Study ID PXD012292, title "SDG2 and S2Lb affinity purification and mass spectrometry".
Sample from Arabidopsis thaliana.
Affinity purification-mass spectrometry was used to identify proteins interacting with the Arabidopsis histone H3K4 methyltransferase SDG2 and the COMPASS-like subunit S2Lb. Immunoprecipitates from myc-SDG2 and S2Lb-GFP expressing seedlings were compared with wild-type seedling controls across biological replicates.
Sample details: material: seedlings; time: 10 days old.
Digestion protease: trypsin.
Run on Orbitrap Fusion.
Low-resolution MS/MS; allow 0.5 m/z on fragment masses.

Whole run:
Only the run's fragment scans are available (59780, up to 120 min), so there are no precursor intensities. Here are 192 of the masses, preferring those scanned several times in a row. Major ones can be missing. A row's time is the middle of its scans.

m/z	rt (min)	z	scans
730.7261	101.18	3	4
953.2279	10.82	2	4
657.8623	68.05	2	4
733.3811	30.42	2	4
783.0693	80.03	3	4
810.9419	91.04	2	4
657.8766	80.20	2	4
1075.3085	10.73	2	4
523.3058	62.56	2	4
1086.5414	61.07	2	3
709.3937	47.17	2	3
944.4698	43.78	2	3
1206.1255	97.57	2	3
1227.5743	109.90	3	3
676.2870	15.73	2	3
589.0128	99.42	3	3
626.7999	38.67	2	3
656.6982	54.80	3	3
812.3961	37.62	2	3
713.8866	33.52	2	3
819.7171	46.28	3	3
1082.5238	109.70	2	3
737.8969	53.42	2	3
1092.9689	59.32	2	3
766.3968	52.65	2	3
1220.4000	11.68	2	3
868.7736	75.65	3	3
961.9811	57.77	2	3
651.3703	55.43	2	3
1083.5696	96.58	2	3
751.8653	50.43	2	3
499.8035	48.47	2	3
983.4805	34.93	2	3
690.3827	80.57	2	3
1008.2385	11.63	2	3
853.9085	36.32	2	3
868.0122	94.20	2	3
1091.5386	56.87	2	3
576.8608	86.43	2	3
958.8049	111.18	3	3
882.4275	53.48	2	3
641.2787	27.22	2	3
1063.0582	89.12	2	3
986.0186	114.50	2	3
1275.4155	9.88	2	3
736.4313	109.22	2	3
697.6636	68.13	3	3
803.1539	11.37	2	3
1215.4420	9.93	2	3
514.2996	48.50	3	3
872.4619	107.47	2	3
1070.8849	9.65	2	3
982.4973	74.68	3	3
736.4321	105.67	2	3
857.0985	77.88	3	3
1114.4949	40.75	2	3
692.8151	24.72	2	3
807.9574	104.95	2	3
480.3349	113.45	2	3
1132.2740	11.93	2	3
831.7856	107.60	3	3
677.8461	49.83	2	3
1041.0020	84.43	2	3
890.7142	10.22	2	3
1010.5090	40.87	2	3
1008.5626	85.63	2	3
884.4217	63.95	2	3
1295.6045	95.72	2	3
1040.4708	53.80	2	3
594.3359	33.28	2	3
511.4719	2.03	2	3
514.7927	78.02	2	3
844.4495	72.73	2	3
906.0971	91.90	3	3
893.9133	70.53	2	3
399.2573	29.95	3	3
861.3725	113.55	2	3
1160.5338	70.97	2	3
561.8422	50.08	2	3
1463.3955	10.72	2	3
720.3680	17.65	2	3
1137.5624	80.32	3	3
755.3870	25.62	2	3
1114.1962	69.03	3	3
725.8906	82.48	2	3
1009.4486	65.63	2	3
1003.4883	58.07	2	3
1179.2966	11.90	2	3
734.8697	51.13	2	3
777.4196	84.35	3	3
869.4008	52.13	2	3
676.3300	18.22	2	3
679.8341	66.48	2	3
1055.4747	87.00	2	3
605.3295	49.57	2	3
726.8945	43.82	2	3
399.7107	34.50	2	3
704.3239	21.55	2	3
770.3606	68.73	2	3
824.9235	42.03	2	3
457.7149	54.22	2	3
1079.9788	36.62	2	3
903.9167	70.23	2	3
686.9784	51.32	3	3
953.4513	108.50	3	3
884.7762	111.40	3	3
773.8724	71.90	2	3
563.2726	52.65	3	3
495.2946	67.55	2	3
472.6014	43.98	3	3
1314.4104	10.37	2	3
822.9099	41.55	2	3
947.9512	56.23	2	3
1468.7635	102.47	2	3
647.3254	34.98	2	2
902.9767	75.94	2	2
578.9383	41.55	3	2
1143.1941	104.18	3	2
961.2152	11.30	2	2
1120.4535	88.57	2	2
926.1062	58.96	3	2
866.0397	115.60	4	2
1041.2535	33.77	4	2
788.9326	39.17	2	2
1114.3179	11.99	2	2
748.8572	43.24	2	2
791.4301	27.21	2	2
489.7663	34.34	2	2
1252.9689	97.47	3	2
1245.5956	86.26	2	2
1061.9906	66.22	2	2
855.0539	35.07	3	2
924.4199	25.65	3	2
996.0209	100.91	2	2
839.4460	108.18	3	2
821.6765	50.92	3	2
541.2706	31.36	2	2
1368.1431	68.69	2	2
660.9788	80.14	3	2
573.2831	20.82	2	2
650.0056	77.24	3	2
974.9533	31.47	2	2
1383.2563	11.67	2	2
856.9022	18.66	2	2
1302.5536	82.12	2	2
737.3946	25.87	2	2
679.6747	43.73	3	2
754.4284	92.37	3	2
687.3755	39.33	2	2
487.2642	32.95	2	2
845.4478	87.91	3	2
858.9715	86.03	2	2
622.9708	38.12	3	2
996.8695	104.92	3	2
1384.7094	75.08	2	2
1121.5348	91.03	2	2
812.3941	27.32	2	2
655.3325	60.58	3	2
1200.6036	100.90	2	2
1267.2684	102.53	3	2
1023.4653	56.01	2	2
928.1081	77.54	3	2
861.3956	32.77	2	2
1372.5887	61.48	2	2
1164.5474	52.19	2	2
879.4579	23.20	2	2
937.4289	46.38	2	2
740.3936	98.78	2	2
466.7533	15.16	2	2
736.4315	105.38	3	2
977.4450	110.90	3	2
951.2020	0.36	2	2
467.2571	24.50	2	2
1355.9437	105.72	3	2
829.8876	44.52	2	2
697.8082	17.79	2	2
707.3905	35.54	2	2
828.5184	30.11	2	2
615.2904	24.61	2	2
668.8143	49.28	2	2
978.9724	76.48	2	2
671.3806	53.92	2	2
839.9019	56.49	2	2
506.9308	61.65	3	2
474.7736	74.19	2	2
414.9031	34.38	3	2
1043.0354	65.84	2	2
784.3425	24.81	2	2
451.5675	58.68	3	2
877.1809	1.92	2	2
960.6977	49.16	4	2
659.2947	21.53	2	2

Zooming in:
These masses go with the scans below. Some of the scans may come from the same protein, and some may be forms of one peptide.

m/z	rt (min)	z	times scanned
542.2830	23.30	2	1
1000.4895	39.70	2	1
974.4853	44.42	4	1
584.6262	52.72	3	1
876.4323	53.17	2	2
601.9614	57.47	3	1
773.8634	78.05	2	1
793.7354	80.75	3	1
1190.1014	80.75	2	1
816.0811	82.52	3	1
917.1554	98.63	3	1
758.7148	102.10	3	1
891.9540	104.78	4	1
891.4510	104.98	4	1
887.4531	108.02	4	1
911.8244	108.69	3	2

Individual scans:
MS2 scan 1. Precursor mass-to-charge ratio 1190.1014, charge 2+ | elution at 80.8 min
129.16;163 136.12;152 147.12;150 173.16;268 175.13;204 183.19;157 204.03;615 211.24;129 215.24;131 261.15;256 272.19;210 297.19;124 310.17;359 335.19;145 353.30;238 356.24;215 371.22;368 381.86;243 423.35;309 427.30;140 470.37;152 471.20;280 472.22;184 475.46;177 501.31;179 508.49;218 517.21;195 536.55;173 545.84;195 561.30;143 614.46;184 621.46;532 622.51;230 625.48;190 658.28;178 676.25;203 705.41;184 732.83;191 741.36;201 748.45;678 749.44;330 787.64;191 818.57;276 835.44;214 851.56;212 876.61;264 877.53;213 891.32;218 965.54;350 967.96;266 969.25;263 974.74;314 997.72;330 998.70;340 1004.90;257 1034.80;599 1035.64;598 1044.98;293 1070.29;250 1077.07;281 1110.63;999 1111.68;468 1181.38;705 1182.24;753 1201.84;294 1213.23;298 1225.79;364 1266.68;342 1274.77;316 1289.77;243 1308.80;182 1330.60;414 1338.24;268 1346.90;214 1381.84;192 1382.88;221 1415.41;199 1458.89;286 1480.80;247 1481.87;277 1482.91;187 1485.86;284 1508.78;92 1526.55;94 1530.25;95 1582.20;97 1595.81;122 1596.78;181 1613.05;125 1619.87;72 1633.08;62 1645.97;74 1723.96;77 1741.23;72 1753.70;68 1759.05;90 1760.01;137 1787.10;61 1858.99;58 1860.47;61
Marked peaks: y1-H2O 129.16, Y immonium 136.12, y1 147.12, a2 215.24, y2 310.17, b3-H2O 353.30, b3 371.22, y3 423.35, b4 470.37, y5 621.46, y5 M+1 622.51, y8 997.72, b8 998.70, y9 1110.63, y9 M+1 1111.68, precursor-H2O²⁺ 1181.38, y11 1266.68, y12 1381.84, b12 1382.88, y13 1480.80, y13 M+1 1481.87, y14 1595.81, y15 1723.96, b15 1759.05
Candidate: EIQVWKDVDGVLTC[Carbamidomethyl]DPTIYK [very strong]

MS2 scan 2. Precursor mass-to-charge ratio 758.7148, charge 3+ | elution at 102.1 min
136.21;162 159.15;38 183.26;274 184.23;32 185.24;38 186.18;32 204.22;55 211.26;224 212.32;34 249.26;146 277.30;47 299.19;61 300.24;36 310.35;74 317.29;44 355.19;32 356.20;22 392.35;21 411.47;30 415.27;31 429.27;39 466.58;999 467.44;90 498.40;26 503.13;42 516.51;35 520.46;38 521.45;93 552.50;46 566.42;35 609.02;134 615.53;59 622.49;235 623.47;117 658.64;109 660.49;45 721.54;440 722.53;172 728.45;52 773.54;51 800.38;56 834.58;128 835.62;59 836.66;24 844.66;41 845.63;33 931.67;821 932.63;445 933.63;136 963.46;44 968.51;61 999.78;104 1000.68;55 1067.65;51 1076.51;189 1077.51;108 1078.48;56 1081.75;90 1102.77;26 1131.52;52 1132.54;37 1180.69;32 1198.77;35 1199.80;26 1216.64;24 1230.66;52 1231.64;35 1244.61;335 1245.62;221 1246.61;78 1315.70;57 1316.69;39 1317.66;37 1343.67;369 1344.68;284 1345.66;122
Marked peaks: Y immonium 136.21, W immonium 159.15, y2 204.22, a2 249.26, b2 277.30, y3 317.29, b3 392.35, y9²⁺ 466.58, y5 521.45, y6 622.49, y6 M+1 623.47, y7 721.54, y7 M+1 722.53, y8 834.58, y8 M+1 835.62, y9 931.67, y9 M+1 932.63, y18²⁺ 999.78, b8 1076.51, b8 M+1 1077.51, y12 1198.77, y12 M+1 1199.80, b10 1244.61, b10 M+1 1245.62, b11 1343.67, b11 M+1 1344.68
Candidate: LYDDWMHDPAVPIVTGFLGK [very strong]

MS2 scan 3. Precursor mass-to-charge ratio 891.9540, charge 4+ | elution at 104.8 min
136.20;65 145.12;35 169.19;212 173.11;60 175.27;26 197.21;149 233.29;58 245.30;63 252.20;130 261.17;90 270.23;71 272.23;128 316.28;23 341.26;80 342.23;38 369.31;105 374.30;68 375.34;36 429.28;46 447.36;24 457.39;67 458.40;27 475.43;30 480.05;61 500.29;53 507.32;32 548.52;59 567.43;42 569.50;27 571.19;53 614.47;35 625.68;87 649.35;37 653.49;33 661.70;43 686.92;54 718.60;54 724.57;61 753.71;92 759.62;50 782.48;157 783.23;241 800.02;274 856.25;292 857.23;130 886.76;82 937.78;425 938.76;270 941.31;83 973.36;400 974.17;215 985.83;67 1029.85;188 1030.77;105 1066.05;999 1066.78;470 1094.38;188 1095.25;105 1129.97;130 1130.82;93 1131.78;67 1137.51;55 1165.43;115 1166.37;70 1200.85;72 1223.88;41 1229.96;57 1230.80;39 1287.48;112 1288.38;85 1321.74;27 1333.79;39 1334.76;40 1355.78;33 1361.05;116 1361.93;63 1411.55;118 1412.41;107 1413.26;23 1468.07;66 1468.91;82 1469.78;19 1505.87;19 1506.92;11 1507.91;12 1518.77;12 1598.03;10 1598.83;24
Marked peaks: Y immonium 136.20, a2 145.12, b2 173.11, y1 175.27, b3-H2O 252.20, b3 270.23, a4 341.26, b4 369.31, y9²⁺ 548.52, y16³⁺ 625.68, y12²⁺ 718.60, y14²⁺ 782.48, y15²⁺ 856.25, y16²⁺ 937.78, y25³⁺ or y8-NH3 941.31, y17²⁺ 973.36, y18²⁺ 1029.85, y19²⁺ 1094.38, y20²⁺ 1129.97, y21²⁺ 1165.43, y22²⁺ 1229.96, y23²⁺ or b12-H2O 1287.48, y24²⁺ 1361.05, y25²⁺ 1411.55, y26²⁺ 1468.07
Candidate: ATPVPYLTFDEAAELAYFGAQVLHPQSM[Oxidation]RPAR with an M+2 precursor [weak] or ATPVPYLTFDEAAELAYFGAQVLHPQSMRP[Oxidation]AR with an M+2 precursor [very weak] or ATPVPYLTFDEAAELAYFGAQ[Deamidated]VLHPQSM[Oxidation]RPAR with an M+1 precursor [very weak]

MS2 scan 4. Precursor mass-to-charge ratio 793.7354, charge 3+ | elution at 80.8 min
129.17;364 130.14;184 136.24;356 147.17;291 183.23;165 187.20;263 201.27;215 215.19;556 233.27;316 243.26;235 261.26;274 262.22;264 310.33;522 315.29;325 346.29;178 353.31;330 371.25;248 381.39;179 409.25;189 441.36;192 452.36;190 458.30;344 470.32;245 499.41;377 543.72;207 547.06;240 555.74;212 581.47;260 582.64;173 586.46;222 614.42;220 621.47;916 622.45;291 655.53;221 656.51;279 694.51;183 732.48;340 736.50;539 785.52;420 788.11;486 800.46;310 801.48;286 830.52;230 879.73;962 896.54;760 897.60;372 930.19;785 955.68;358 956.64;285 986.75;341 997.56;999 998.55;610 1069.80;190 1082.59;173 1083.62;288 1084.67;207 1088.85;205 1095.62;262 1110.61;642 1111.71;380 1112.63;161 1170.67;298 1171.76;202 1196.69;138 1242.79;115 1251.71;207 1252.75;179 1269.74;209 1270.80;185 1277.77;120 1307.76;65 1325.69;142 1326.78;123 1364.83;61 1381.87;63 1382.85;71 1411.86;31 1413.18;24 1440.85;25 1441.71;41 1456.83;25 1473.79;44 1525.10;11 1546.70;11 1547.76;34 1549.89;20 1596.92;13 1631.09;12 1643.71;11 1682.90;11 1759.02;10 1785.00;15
The same neutral mass as scan 1, in a different charge state and at about the same time. Shared peaks include that scan's b12, b15, y1, y2, y5, y8, y9 and y12.
Marked peaks: y1-H2O 129.17, Y immonium 136.24, y1 147.17, a2 215.19, b2 243.26, y2 310.33, b3-H2O 353.31, b3 371.25, b4-H2O 452.36, b4 470.32, y8²⁺ 499.41, y5 621.47, y5 M+1 622.45, b5 656.51, y6 736.50, precursor-H2O³⁺ 788.11, b15²⁺ 879.73, y7 896.54, y7 M+1 897.60, y16²⁺ 955.68, y8 997.56, b9-H2O 1095.62, y9 1110.61, y9 M+1 1111.71, b10 1170.67, b10 M+1 1171.76, b11-H2O 1251.71, b11-H2O M+1 1252.75, b11 1269.74, b11 M+1 1270.80, y12 1381.87, b12 1382.85, b15 1759.02
Candidate: EIQVWKDVDGVLTC[Carbamidomethyl]DPTIYK [very strong]

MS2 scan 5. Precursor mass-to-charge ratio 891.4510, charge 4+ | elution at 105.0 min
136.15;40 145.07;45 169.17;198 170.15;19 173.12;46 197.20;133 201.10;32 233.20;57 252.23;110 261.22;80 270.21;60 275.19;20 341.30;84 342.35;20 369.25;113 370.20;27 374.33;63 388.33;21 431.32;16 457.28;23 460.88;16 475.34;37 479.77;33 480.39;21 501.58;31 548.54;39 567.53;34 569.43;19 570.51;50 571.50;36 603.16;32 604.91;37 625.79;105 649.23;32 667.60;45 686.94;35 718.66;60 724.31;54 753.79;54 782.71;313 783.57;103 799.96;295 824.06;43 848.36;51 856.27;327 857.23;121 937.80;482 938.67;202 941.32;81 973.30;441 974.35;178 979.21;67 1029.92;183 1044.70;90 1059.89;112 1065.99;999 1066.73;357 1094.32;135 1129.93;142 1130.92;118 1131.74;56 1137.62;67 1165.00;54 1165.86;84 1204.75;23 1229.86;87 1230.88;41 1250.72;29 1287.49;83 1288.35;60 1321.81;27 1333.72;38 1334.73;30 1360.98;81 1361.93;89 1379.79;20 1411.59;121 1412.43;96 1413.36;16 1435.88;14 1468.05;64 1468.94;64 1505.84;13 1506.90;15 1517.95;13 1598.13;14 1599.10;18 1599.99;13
Marked peaks: Y immonium 136.15, a2 145.07, b2 173.12, b3-H2O 252.23, b3 270.21, a4 341.30, b4 369.25, b4 M+1 370.20, y8²⁺ 479.77, y9²⁺ 548.54, y10²⁺ 604.91, y17³⁺ 649.23, y18³⁺ 686.94, y12²⁺ 718.66, y14²⁺ 782.71, y15²⁺ 856.27, y16²⁺ 937.80, y25³⁺ or y8-NH3 941.32, y17²⁺ 973.30, y18²⁺ 1029.92, y28³⁺ 1065.99, y19²⁺ 1094.32, y20²⁺ 1129.93, y22²⁺ 1229.86, y23²⁺ or b12-H2O 1287.49, y24²⁺ 1360.98, y25²⁺ 1411.59, y26²⁺ 1468.05
Candidate: ATPVPYLTFDEAAELAYFGAQVLHPQSM[Oxidation]RPAR [very strong]

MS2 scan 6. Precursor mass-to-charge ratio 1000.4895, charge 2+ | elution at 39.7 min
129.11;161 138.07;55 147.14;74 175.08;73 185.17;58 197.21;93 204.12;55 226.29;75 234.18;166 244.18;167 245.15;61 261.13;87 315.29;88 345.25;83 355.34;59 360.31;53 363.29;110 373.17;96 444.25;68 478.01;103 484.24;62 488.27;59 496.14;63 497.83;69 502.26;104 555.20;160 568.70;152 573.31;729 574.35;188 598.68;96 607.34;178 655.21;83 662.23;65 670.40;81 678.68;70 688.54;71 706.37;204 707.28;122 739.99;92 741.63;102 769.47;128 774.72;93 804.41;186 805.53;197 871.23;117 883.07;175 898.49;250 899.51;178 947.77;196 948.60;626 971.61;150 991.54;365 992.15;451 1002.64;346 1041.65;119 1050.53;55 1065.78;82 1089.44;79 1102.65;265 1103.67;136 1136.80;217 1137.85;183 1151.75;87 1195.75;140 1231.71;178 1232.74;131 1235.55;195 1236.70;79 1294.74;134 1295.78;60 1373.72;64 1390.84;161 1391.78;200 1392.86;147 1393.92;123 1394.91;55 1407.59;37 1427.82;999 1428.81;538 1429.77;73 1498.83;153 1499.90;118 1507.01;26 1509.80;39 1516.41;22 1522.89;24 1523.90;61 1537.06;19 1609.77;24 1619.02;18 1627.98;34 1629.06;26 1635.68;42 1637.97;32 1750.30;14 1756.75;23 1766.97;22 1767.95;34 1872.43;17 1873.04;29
Marked peaks: y1-H2O 129.11, y1 147.14, b2-H2O 226.29, y2 234.18, b2 244.18, a3 or y3-H2O 345.25, b3-H2O 355.34, y3 363.29, b3 373.17, b4-H2O 484.24, b4 502.26, b5-H2O 555.20, b5 573.31, b5 M+1 574.35, y5 607.34, b6 670.40, y6 706.37, y6 M+1 707.28, b7 769.47, y7 805.53, b8 898.49, b8 M+1 899.51, precursor-H2O²⁺ 991.54, y10 1102.65, y10 M+1 1103.67, b11 1195.75, y11 1231.71, y11 M+1 1232.74, b12 1294.74, b12 M+1 1295.78, y13 1427.82, y13 M+1 1428.81, y14 1498.83, y14 M+1 1499.90, b14 1522.89, y15 1627.98, y15 M+1 1629.06, b15 1637.97, b16 1766.97
Candidate: KDEEAPVETPVVVEDESK [very strong]

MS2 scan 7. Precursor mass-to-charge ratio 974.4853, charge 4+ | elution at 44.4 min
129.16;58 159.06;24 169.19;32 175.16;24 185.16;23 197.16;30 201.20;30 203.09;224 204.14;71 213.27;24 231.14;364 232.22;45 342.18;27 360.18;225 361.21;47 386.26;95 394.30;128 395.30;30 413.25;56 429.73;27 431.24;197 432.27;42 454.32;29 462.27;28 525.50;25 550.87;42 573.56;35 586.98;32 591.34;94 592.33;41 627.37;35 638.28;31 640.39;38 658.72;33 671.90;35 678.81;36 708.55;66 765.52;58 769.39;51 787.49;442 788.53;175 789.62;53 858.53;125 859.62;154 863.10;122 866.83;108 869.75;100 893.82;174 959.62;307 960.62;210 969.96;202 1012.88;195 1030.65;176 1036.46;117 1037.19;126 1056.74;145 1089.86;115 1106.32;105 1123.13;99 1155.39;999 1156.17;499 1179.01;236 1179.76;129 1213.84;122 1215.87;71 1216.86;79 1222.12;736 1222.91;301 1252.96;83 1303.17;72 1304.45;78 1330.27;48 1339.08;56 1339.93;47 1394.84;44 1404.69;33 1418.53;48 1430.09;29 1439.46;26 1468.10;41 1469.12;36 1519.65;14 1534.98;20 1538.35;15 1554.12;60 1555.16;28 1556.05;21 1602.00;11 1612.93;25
Marked peaks: a2 203.09, b2 231.14, b3-H2O 342.18, b3 360.18, b3 M+1 361.21, y7²⁺ 394.30, b4 431.24, b4 M+1 432.27, y4 462.27, y11²⁺ 573.56, y5 591.34, y5 M+1 592.33, b6 627.37, y7-H2O 769.39, y7 787.49, y7 M+1 788.53, y8 858.53, y9 959.62, y9 M+1 960.62, b18²⁺ or b28³⁺ 1012.88, b29³⁺ 1036.46, y29³⁺ 1056.74, y30³⁺ 1089.86, y32³⁺ 1155.39, y33³⁺ 1179.01, b24-H2O²⁺ 1330.27, y28²⁺ 1534.98, y16 1612.93
Candidate: TEEAPVVVEEEKKPEAEEEKPAVEASVTAPVEKADE with an M+2 precursor [very strong]

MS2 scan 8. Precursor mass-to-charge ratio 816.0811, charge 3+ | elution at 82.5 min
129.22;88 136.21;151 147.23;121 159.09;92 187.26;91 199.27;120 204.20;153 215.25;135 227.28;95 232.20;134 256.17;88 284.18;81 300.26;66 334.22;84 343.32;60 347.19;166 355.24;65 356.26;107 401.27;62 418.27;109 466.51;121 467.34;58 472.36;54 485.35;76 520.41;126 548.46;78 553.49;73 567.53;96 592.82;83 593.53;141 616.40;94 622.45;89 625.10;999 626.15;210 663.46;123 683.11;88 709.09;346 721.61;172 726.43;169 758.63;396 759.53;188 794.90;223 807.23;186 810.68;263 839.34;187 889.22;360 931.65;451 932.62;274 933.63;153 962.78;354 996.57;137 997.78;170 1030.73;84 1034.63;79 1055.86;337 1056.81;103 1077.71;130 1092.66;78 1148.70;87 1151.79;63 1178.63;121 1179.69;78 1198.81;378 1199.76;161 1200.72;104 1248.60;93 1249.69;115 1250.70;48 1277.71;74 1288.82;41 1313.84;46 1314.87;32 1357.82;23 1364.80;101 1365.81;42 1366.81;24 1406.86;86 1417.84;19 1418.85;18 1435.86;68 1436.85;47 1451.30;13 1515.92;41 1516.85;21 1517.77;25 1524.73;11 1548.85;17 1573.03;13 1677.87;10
Against scan 2, this peptide measures about 172.10 Da heavier. Recurring here: scan 2's y2, y6, y7, y9, y9²⁺ and y12. Shifted by that mass: that scan's b8 to 1248.60 (b9 here), b11 to 1515.92 (b12 here).
Marked peaks: a1 or y1-H2O 129.22, Y immonium 136.21, y1 147.23, W immonium 159.09, y2-NH3 187.26, y2 204.20, y3-NH3 300.26, y9²⁺ 466.51, a4 520.41, b4 548.46, b8²⁺ 567.53, y6 622.45, b9²⁺ 625.10, b5 663.46, b11²⁺ 709.09, y7 721.61, b12²⁺ 758.63, b13²⁺ 807.23, y9 931.65, y9 M+1 932.62, b7 996.57, y10 1030.73, y12 1198.81, y12 M+1 1199.76, b9 1248.60, y13 1313.84, y13 M+1 1314.87, b12 1515.92, b12 M+1 1516.85
Candidate: RLYDDWM[Oxidation]HDPAVPIVTGFLGK [very strong]

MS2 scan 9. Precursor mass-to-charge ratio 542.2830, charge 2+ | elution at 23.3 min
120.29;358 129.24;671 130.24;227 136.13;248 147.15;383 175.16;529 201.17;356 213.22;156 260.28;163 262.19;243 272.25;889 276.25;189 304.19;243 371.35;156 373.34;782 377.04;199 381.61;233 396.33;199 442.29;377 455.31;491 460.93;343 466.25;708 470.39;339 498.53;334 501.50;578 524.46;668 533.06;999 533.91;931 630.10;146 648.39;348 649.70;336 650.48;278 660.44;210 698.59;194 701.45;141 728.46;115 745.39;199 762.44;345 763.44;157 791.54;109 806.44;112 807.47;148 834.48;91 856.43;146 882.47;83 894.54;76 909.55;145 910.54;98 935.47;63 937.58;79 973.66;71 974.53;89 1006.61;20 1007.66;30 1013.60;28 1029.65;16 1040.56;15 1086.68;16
Marked peaks: F immonium 120.29, a2 147.15, y1 or b2 175.16, y2 276.25, b3-H2O 304.19, y3 373.34, y7²⁺ or b8²⁺ 455.31, y4 501.50, precursor-H2O²⁺ 533.06, y5 648.39, y6-NH3 745.39, y6 762.44, y6 M+1 763.44, y7 or b8 909.55
Candidate: SSFNFKPTR [very strong]

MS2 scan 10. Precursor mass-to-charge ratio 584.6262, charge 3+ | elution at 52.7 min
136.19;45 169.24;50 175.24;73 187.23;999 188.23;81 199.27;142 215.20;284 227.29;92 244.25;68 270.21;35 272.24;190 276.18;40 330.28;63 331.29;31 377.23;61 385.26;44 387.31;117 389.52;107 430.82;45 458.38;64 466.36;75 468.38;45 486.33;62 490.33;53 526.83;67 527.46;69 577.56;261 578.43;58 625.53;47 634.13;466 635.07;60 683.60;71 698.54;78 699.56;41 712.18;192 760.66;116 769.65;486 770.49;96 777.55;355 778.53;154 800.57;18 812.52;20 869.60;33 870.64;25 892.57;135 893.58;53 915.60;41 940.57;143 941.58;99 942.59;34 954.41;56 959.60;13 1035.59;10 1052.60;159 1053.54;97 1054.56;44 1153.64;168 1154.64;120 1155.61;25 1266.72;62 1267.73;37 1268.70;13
Marked peaks: Y immonium 136.19, y1 175.24, a2 187.23, b2 215.20, b3 330.28, b4 387.31, y6²⁺ 389.52, b8²⁺ 430.82, y3 466.36, b5-H2O 468.38, b5 486.33, y8²⁺ 526.83, y9²⁺ 577.56, y10²⁺ 634.13, y11²⁺ 683.60, y12²⁺ 712.18, y13-H2O²⁺ or y6-NH3 760.66, y13²⁺ 769.65, y6 777.55, y6 M+1 778.53, y7 892.57, y7 M+1 893.58, y8 1052.60, y8 M+1 1053.54, y9 1153.64, y9 M+1 1154.64, y10 1266.72, y10 M+1 1267.73
Candidate: DVDGVLTC[Carbamidomethyl]DPTIYKR [very strong]

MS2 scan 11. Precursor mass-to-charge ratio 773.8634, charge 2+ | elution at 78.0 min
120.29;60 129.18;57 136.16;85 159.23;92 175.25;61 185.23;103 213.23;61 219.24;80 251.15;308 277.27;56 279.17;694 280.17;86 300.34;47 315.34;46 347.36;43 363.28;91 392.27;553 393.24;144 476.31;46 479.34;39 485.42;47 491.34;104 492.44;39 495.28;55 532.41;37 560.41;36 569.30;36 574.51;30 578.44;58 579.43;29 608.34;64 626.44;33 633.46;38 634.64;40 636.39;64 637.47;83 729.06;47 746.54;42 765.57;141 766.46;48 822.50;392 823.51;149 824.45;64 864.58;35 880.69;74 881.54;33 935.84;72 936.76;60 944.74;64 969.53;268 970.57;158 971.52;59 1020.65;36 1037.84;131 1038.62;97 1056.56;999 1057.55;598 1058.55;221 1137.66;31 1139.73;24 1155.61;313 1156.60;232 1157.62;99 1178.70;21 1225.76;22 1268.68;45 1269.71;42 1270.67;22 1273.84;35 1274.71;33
Marked peaks: F immonium 120.29, Y immonium 136.16, y1 175.25, a2 251.15, b2 279.17, y3 363.28, b3 392.27, b3 M+1 393.24, y4 476.31, y8²⁺ 485.42, b4 491.34, b4 M+1 492.44, b5-H2O 560.41, y5 636.39, y7 822.50, y7 M+1 823.51, y8 969.53, y8 M+1 970.57, y9 1056.56, y9 M+1 1057.55, y10-H2O 1137.66, y10 1155.61, y10 M+1 1156.60, y11 1268.68, y11 M+1 1269.71
Candidate: DYLVSFGEC[Carbamidomethyl]LSTR [very strong]

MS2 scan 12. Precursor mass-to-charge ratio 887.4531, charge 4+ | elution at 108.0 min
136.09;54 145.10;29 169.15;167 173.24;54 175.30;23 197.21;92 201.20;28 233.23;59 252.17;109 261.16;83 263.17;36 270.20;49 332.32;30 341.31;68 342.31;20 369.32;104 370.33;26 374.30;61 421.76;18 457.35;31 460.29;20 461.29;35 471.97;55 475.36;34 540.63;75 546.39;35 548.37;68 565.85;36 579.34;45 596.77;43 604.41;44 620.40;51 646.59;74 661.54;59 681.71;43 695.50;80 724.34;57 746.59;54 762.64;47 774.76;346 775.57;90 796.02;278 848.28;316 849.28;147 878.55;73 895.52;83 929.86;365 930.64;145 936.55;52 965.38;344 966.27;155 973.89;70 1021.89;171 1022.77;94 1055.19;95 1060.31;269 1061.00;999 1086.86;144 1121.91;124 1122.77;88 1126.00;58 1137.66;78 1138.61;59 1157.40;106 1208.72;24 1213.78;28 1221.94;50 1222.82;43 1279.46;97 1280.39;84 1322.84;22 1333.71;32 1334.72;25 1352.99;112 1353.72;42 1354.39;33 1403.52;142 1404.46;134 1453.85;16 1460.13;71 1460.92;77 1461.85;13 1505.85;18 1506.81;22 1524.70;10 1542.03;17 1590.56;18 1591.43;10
Against scan 5, the neutral mass is about 15.99 Da lighter. Recurring here: that scan's b2, b3 and b4. Moved by the same mass, divided by the ion's charge: scan 5's y8²⁺ to 471.97, y10²⁺ to 596.77, y14²⁺ to 774.76, y15²⁺ to 848.28, y16²⁺ to 929.86.
Marked peaks: Y immonium 136.09, a2 145.10, b2 173.24, y1 175.30, b3-H2O 252.17, b3 270.20, b4 369.32, b4 M+1 370.33, y8²⁺ 471.97, y10²⁺ 596.77, y11²⁺ 646.59, y14²⁺ 774.76, y15²⁺ 848.28, y16²⁺ 929.86, y17²⁺ 965.38, y18²⁺ 1021.89, y28³⁺ 1060.31, y20²⁺ 1121.91, y21²⁺ 1157.40, y22²⁺ 1221.94, y23²⁺ 1279.46, y24²⁺ 1352.99, y25²⁺ 1403.52, b14 1505.85
Candidate: ATPVPYLTFDEAAELAYFGAQVLHPQSMRPAR [very strong]

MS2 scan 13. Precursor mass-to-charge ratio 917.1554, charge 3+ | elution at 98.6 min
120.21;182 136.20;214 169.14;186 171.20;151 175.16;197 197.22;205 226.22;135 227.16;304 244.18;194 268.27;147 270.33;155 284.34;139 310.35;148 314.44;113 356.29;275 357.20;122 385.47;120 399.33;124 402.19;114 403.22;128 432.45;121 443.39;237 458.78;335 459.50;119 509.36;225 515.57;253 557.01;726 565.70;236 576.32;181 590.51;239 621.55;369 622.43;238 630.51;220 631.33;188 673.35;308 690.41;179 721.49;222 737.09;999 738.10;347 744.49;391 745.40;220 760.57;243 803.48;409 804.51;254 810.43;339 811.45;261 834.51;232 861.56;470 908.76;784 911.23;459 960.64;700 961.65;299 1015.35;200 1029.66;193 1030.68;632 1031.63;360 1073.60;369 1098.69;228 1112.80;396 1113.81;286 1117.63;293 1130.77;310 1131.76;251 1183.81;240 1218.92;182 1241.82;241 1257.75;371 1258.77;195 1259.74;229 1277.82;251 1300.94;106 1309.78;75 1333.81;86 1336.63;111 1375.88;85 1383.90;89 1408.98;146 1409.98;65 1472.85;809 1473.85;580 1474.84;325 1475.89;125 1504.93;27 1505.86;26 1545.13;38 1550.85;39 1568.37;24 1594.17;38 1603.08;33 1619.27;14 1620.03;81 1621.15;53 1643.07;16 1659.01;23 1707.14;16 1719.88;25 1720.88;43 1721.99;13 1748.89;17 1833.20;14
Marked peaks: F immonium 120.21, b7²⁺ 402.19, b8²⁺ 458.78, y5 509.36, b9²⁺ 515.57, y6 622.43, b6-NH3 673.35, b6 690.41, y7 721.49, y14²⁺ 737.09, b7 803.48, b7 M+1 804.51, y15²⁺ 810.43, y8 834.51, b16²⁺ or y17-H2O²⁺ 908.76, precursor-H2O³⁺ 911.23, b18²⁺ 1015.35, b9 1029.66, y10 1030.68, y10 M+1 1031.63, y11 1117.63, b10 1130.77, b10 M+1 1131.76, b11-H2O 1259.74, b11 1277.82, y13 1375.88, y14 1472.85, y14 M+1 1473.85, y15 1620.03, y15 M+1 1621.15, b15 1719.88, y16 1720.88, y16 M+1 1721.99
Candidate: M[Oxidation]KEVADLILTFPEESPVIVLSAM[Oxidation]GK [very strong]

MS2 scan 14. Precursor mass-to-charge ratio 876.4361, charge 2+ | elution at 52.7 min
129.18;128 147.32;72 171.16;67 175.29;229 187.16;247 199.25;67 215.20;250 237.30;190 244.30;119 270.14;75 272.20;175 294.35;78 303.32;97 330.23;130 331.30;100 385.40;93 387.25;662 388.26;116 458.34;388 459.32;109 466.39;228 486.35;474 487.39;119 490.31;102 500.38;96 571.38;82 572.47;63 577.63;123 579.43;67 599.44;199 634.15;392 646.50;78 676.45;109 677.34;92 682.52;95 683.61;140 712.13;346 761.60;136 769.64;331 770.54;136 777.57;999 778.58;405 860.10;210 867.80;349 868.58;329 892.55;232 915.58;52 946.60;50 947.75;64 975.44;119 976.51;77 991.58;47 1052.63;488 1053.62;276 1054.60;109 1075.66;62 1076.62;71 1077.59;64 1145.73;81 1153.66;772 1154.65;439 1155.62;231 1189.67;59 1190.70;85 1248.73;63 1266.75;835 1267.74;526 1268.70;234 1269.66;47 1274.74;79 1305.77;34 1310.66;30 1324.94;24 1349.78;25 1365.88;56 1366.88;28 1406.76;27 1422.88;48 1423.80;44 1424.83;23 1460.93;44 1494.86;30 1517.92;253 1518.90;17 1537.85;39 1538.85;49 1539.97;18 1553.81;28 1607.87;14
Same neutral mass as scan 10, at another charge and at about the same time. Shared peaks include scan 10's y8, y9, y9²⁺, y10, y10²⁺, y11²⁺, y12²⁺ and y13²⁺.
Marked peaks: y1 175.29, a2 187.16, b2 215.20, y2 303.32, b3 330.23, b4 387.25, b4 M+1 388.26, a5 458.34, y3 466.39, b5 486.35, b5 M+1 487.39, a6 571.38, y9²⁺ 577.63, y4 579.43, b6 599.44, y10²⁺ 634.15, b7-H2O 682.52, y11²⁺ 683.61, y12²⁺ 712.13, y13²⁺ 769.64, y6 777.57, y6 M+1 778.58, precursor-H2O²⁺ 867.80, y7 892.55, b9 975.44, b9 M+1 976.51, y8 1052.63, y8 M+1 1053.62, y9 1153.66, y9 M+1 1154.65, y10-H2O 1248.73, y10 1266.75, y10 M+1 1267.74, y11 1365.88, y11 M+1 1366.88, y12 1422.88, y12 M+1 1423.80, y13 1537.85
Candidate: DVDGVLTC[Carbamidomethyl]DPTIYKR [very strong]

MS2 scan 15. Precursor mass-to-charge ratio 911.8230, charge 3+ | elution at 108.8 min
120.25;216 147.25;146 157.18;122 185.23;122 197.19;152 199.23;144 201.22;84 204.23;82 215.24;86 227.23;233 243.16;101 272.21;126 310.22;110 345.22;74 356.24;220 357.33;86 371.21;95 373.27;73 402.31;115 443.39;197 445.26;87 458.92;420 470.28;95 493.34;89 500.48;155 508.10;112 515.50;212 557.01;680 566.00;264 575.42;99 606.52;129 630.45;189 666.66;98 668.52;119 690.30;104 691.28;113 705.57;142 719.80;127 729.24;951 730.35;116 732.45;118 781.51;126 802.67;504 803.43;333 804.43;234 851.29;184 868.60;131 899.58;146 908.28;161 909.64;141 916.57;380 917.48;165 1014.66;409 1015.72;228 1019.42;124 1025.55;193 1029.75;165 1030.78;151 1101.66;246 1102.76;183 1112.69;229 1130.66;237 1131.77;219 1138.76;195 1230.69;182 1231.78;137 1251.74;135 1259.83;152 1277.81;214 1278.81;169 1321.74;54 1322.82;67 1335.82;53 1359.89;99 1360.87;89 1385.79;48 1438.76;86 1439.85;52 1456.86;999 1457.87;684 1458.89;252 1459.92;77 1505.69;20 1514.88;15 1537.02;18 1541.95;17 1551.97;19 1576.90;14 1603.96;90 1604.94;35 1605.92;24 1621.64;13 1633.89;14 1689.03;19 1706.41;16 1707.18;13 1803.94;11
Against scan 13, this peptide measures about 16.00 Da lighter. The peaks in common include scan 13's b6, b7²⁺, b8²⁺, b9, b9²⁺, b10 and b11. Moved by the same mass: scan 13's y5 to 493.34, y6 to 606.52, y7 to 705.57, y10 to 1014.66, y11 to 1101.66.
Marked peaks: F immonium 120.25, y1 147.25, y2 204.23, b7²⁺ 402.31, b8²⁺ 458.92, y5 493.34, y10²⁺ 508.10, b9²⁺ 515.50, b10-H2O²⁺ 557.01, b10²⁺ 566.00, b5 575.42, y6 606.52, b6 690.30, y7 705.57, y14²⁺ 729.24, y15²⁺ 802.67, y9-H2O or b8-NH3 899.58, y17²⁺ 909.64, b8 916.57, b8 M+1 917.48, y10 1014.66, y10 M+1 1015.72, b9 1029.75, y11 1101.66, y11 M+1 1102.76, b10 1130.66, y12 1230.69, y12 M+1 1231.78, b11 1277.81, b11 M+1 1278.81, y13 1359.89, y13 M+1 1360.87, y14 1456.86, y14 M+1 1457.87, y15 1603.96, y15 M+1 1604.94
Candidate: M[Oxidation]KEVADLILTFPEESPVIVLSAMGK [very strong]

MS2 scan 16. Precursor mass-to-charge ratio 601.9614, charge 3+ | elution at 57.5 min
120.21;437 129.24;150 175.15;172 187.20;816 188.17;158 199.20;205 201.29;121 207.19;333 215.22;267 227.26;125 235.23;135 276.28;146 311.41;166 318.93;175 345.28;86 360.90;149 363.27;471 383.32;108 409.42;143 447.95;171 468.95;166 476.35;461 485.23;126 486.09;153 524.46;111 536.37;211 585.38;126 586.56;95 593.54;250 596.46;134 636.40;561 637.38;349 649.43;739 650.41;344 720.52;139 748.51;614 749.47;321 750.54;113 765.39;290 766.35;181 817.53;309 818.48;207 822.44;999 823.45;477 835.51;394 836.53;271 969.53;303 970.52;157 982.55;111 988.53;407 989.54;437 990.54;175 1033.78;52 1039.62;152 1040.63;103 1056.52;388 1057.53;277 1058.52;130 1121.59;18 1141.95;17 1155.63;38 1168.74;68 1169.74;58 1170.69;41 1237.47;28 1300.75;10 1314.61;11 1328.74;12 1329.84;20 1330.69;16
Against scan 11, this peptide measures about 257.15 Da heavier. Recurring here: scan 11's y3, y4, y5, y7, y8, y8²⁺, y9 and y10. Shifted by that mass: scan 11's b2 to 536.37 (b4 here), b3 to 649.43 (b5 here), b4 to 748.51 (b6 here).
Marked peaks: F immonium 120.21, y1 175.15, b3²⁺ 187.20, y2 276.28, y5²⁺ 318.93, a3 or y3-H2O 345.28, y3 363.27, y6²⁺ 383.32, b7-H2O²⁺ 409.42, y4 476.35, y8²⁺ 485.23, b4 536.37, y5 636.40, b5 649.43, b5 M+1 650.41, a6 720.52, b6 748.51, b6 M+1 749.47, y6 765.39, y6 M+1 766.35, b7-H2O 817.53, b7-H2O M+1 818.48, y7 822.44, y7 M+1 823.45, b7 835.51, b7 M+1 836.53, y8 969.53, y8 M+1 970.52, b8 982.55, b9 1039.62, b9 M+1 1040.63, y9 1056.52, y9 M+1 1057.53, y10 1155.63, b10 1168.74, b10 M+1 1169.74, b11 1328.74
Candidate: TRDYLVSFGEC[Carbamidomethyl]LSTR [very strong]

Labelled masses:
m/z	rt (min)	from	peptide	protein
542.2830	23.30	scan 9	SSFNFKPTR	MAH20.14
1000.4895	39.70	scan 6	KDEEAPVETPVVVEDESK	CCaP1
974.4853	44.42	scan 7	TEEAPVVVEEEKKPEAEEEKPAVEASVTAPVEKADE with an M+2 precursor	CCaP1
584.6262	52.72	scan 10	DVDGVLTC[Carbamidomethyl]DPTIYKR	AK1
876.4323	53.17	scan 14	DVDGVLTC[Carbamidomethyl]DPTIYKR	AK1
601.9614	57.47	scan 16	TRDYLVSFGEC[Carbamidomethyl]LSTR	AK1
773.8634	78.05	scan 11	DYLVSFGEC[Carbamidomethyl]LSTR	AK1
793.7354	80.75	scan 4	EIQVWKDVDGVLTC[Carbamidomethyl]DPTIYK	AK1
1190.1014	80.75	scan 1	EIQVWKDVDGVLTC[Carbamidomethyl]DPTIYK	AK1
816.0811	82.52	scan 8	RLYDDWM[Oxidation]HDPAVPIVTGFLGK	AK1
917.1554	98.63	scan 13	M[Oxidation]KEVADLILTFPEESPVIVLSAM[Oxidation]GK	AK1
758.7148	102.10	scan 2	LYDDWMHDPAVPIVTGFLGK	AK1
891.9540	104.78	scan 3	ATPVPYLTFDEAAELAYFGAQVLHPQSM[Oxidation]RPAR with an M+2 precursor (modification uncertain)	AK1
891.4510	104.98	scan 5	ATPVPYLTFDEAAELAYFGAQVLHPQSM[Oxidation]RPAR	AK1
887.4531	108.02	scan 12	ATPVPYLTFDEAAELAYFGAQVLHPQSMRPAR	AK1
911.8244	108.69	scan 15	M[Oxidation]KEVADLILTFPEESPVIVLSAMGK	AK1

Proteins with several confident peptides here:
- Scans 1, 2, 3, 4, 5, 8, 10, 11, 12, 13, 14, 15 and 16: 8 peptides of Aspartokinase 1, chloroplastic (AK1, Q9LYU8). These scans cover residues 103-127, 198-212, 257-277 and 307-359 of its 569 residues.
- Scans 6 and 7: 2 peptides of Cytosolic calcium-binding protein 1 (CCaP1, Q9SXE9). These scans cover residues 82-99 and 117-152 of its 152 residues.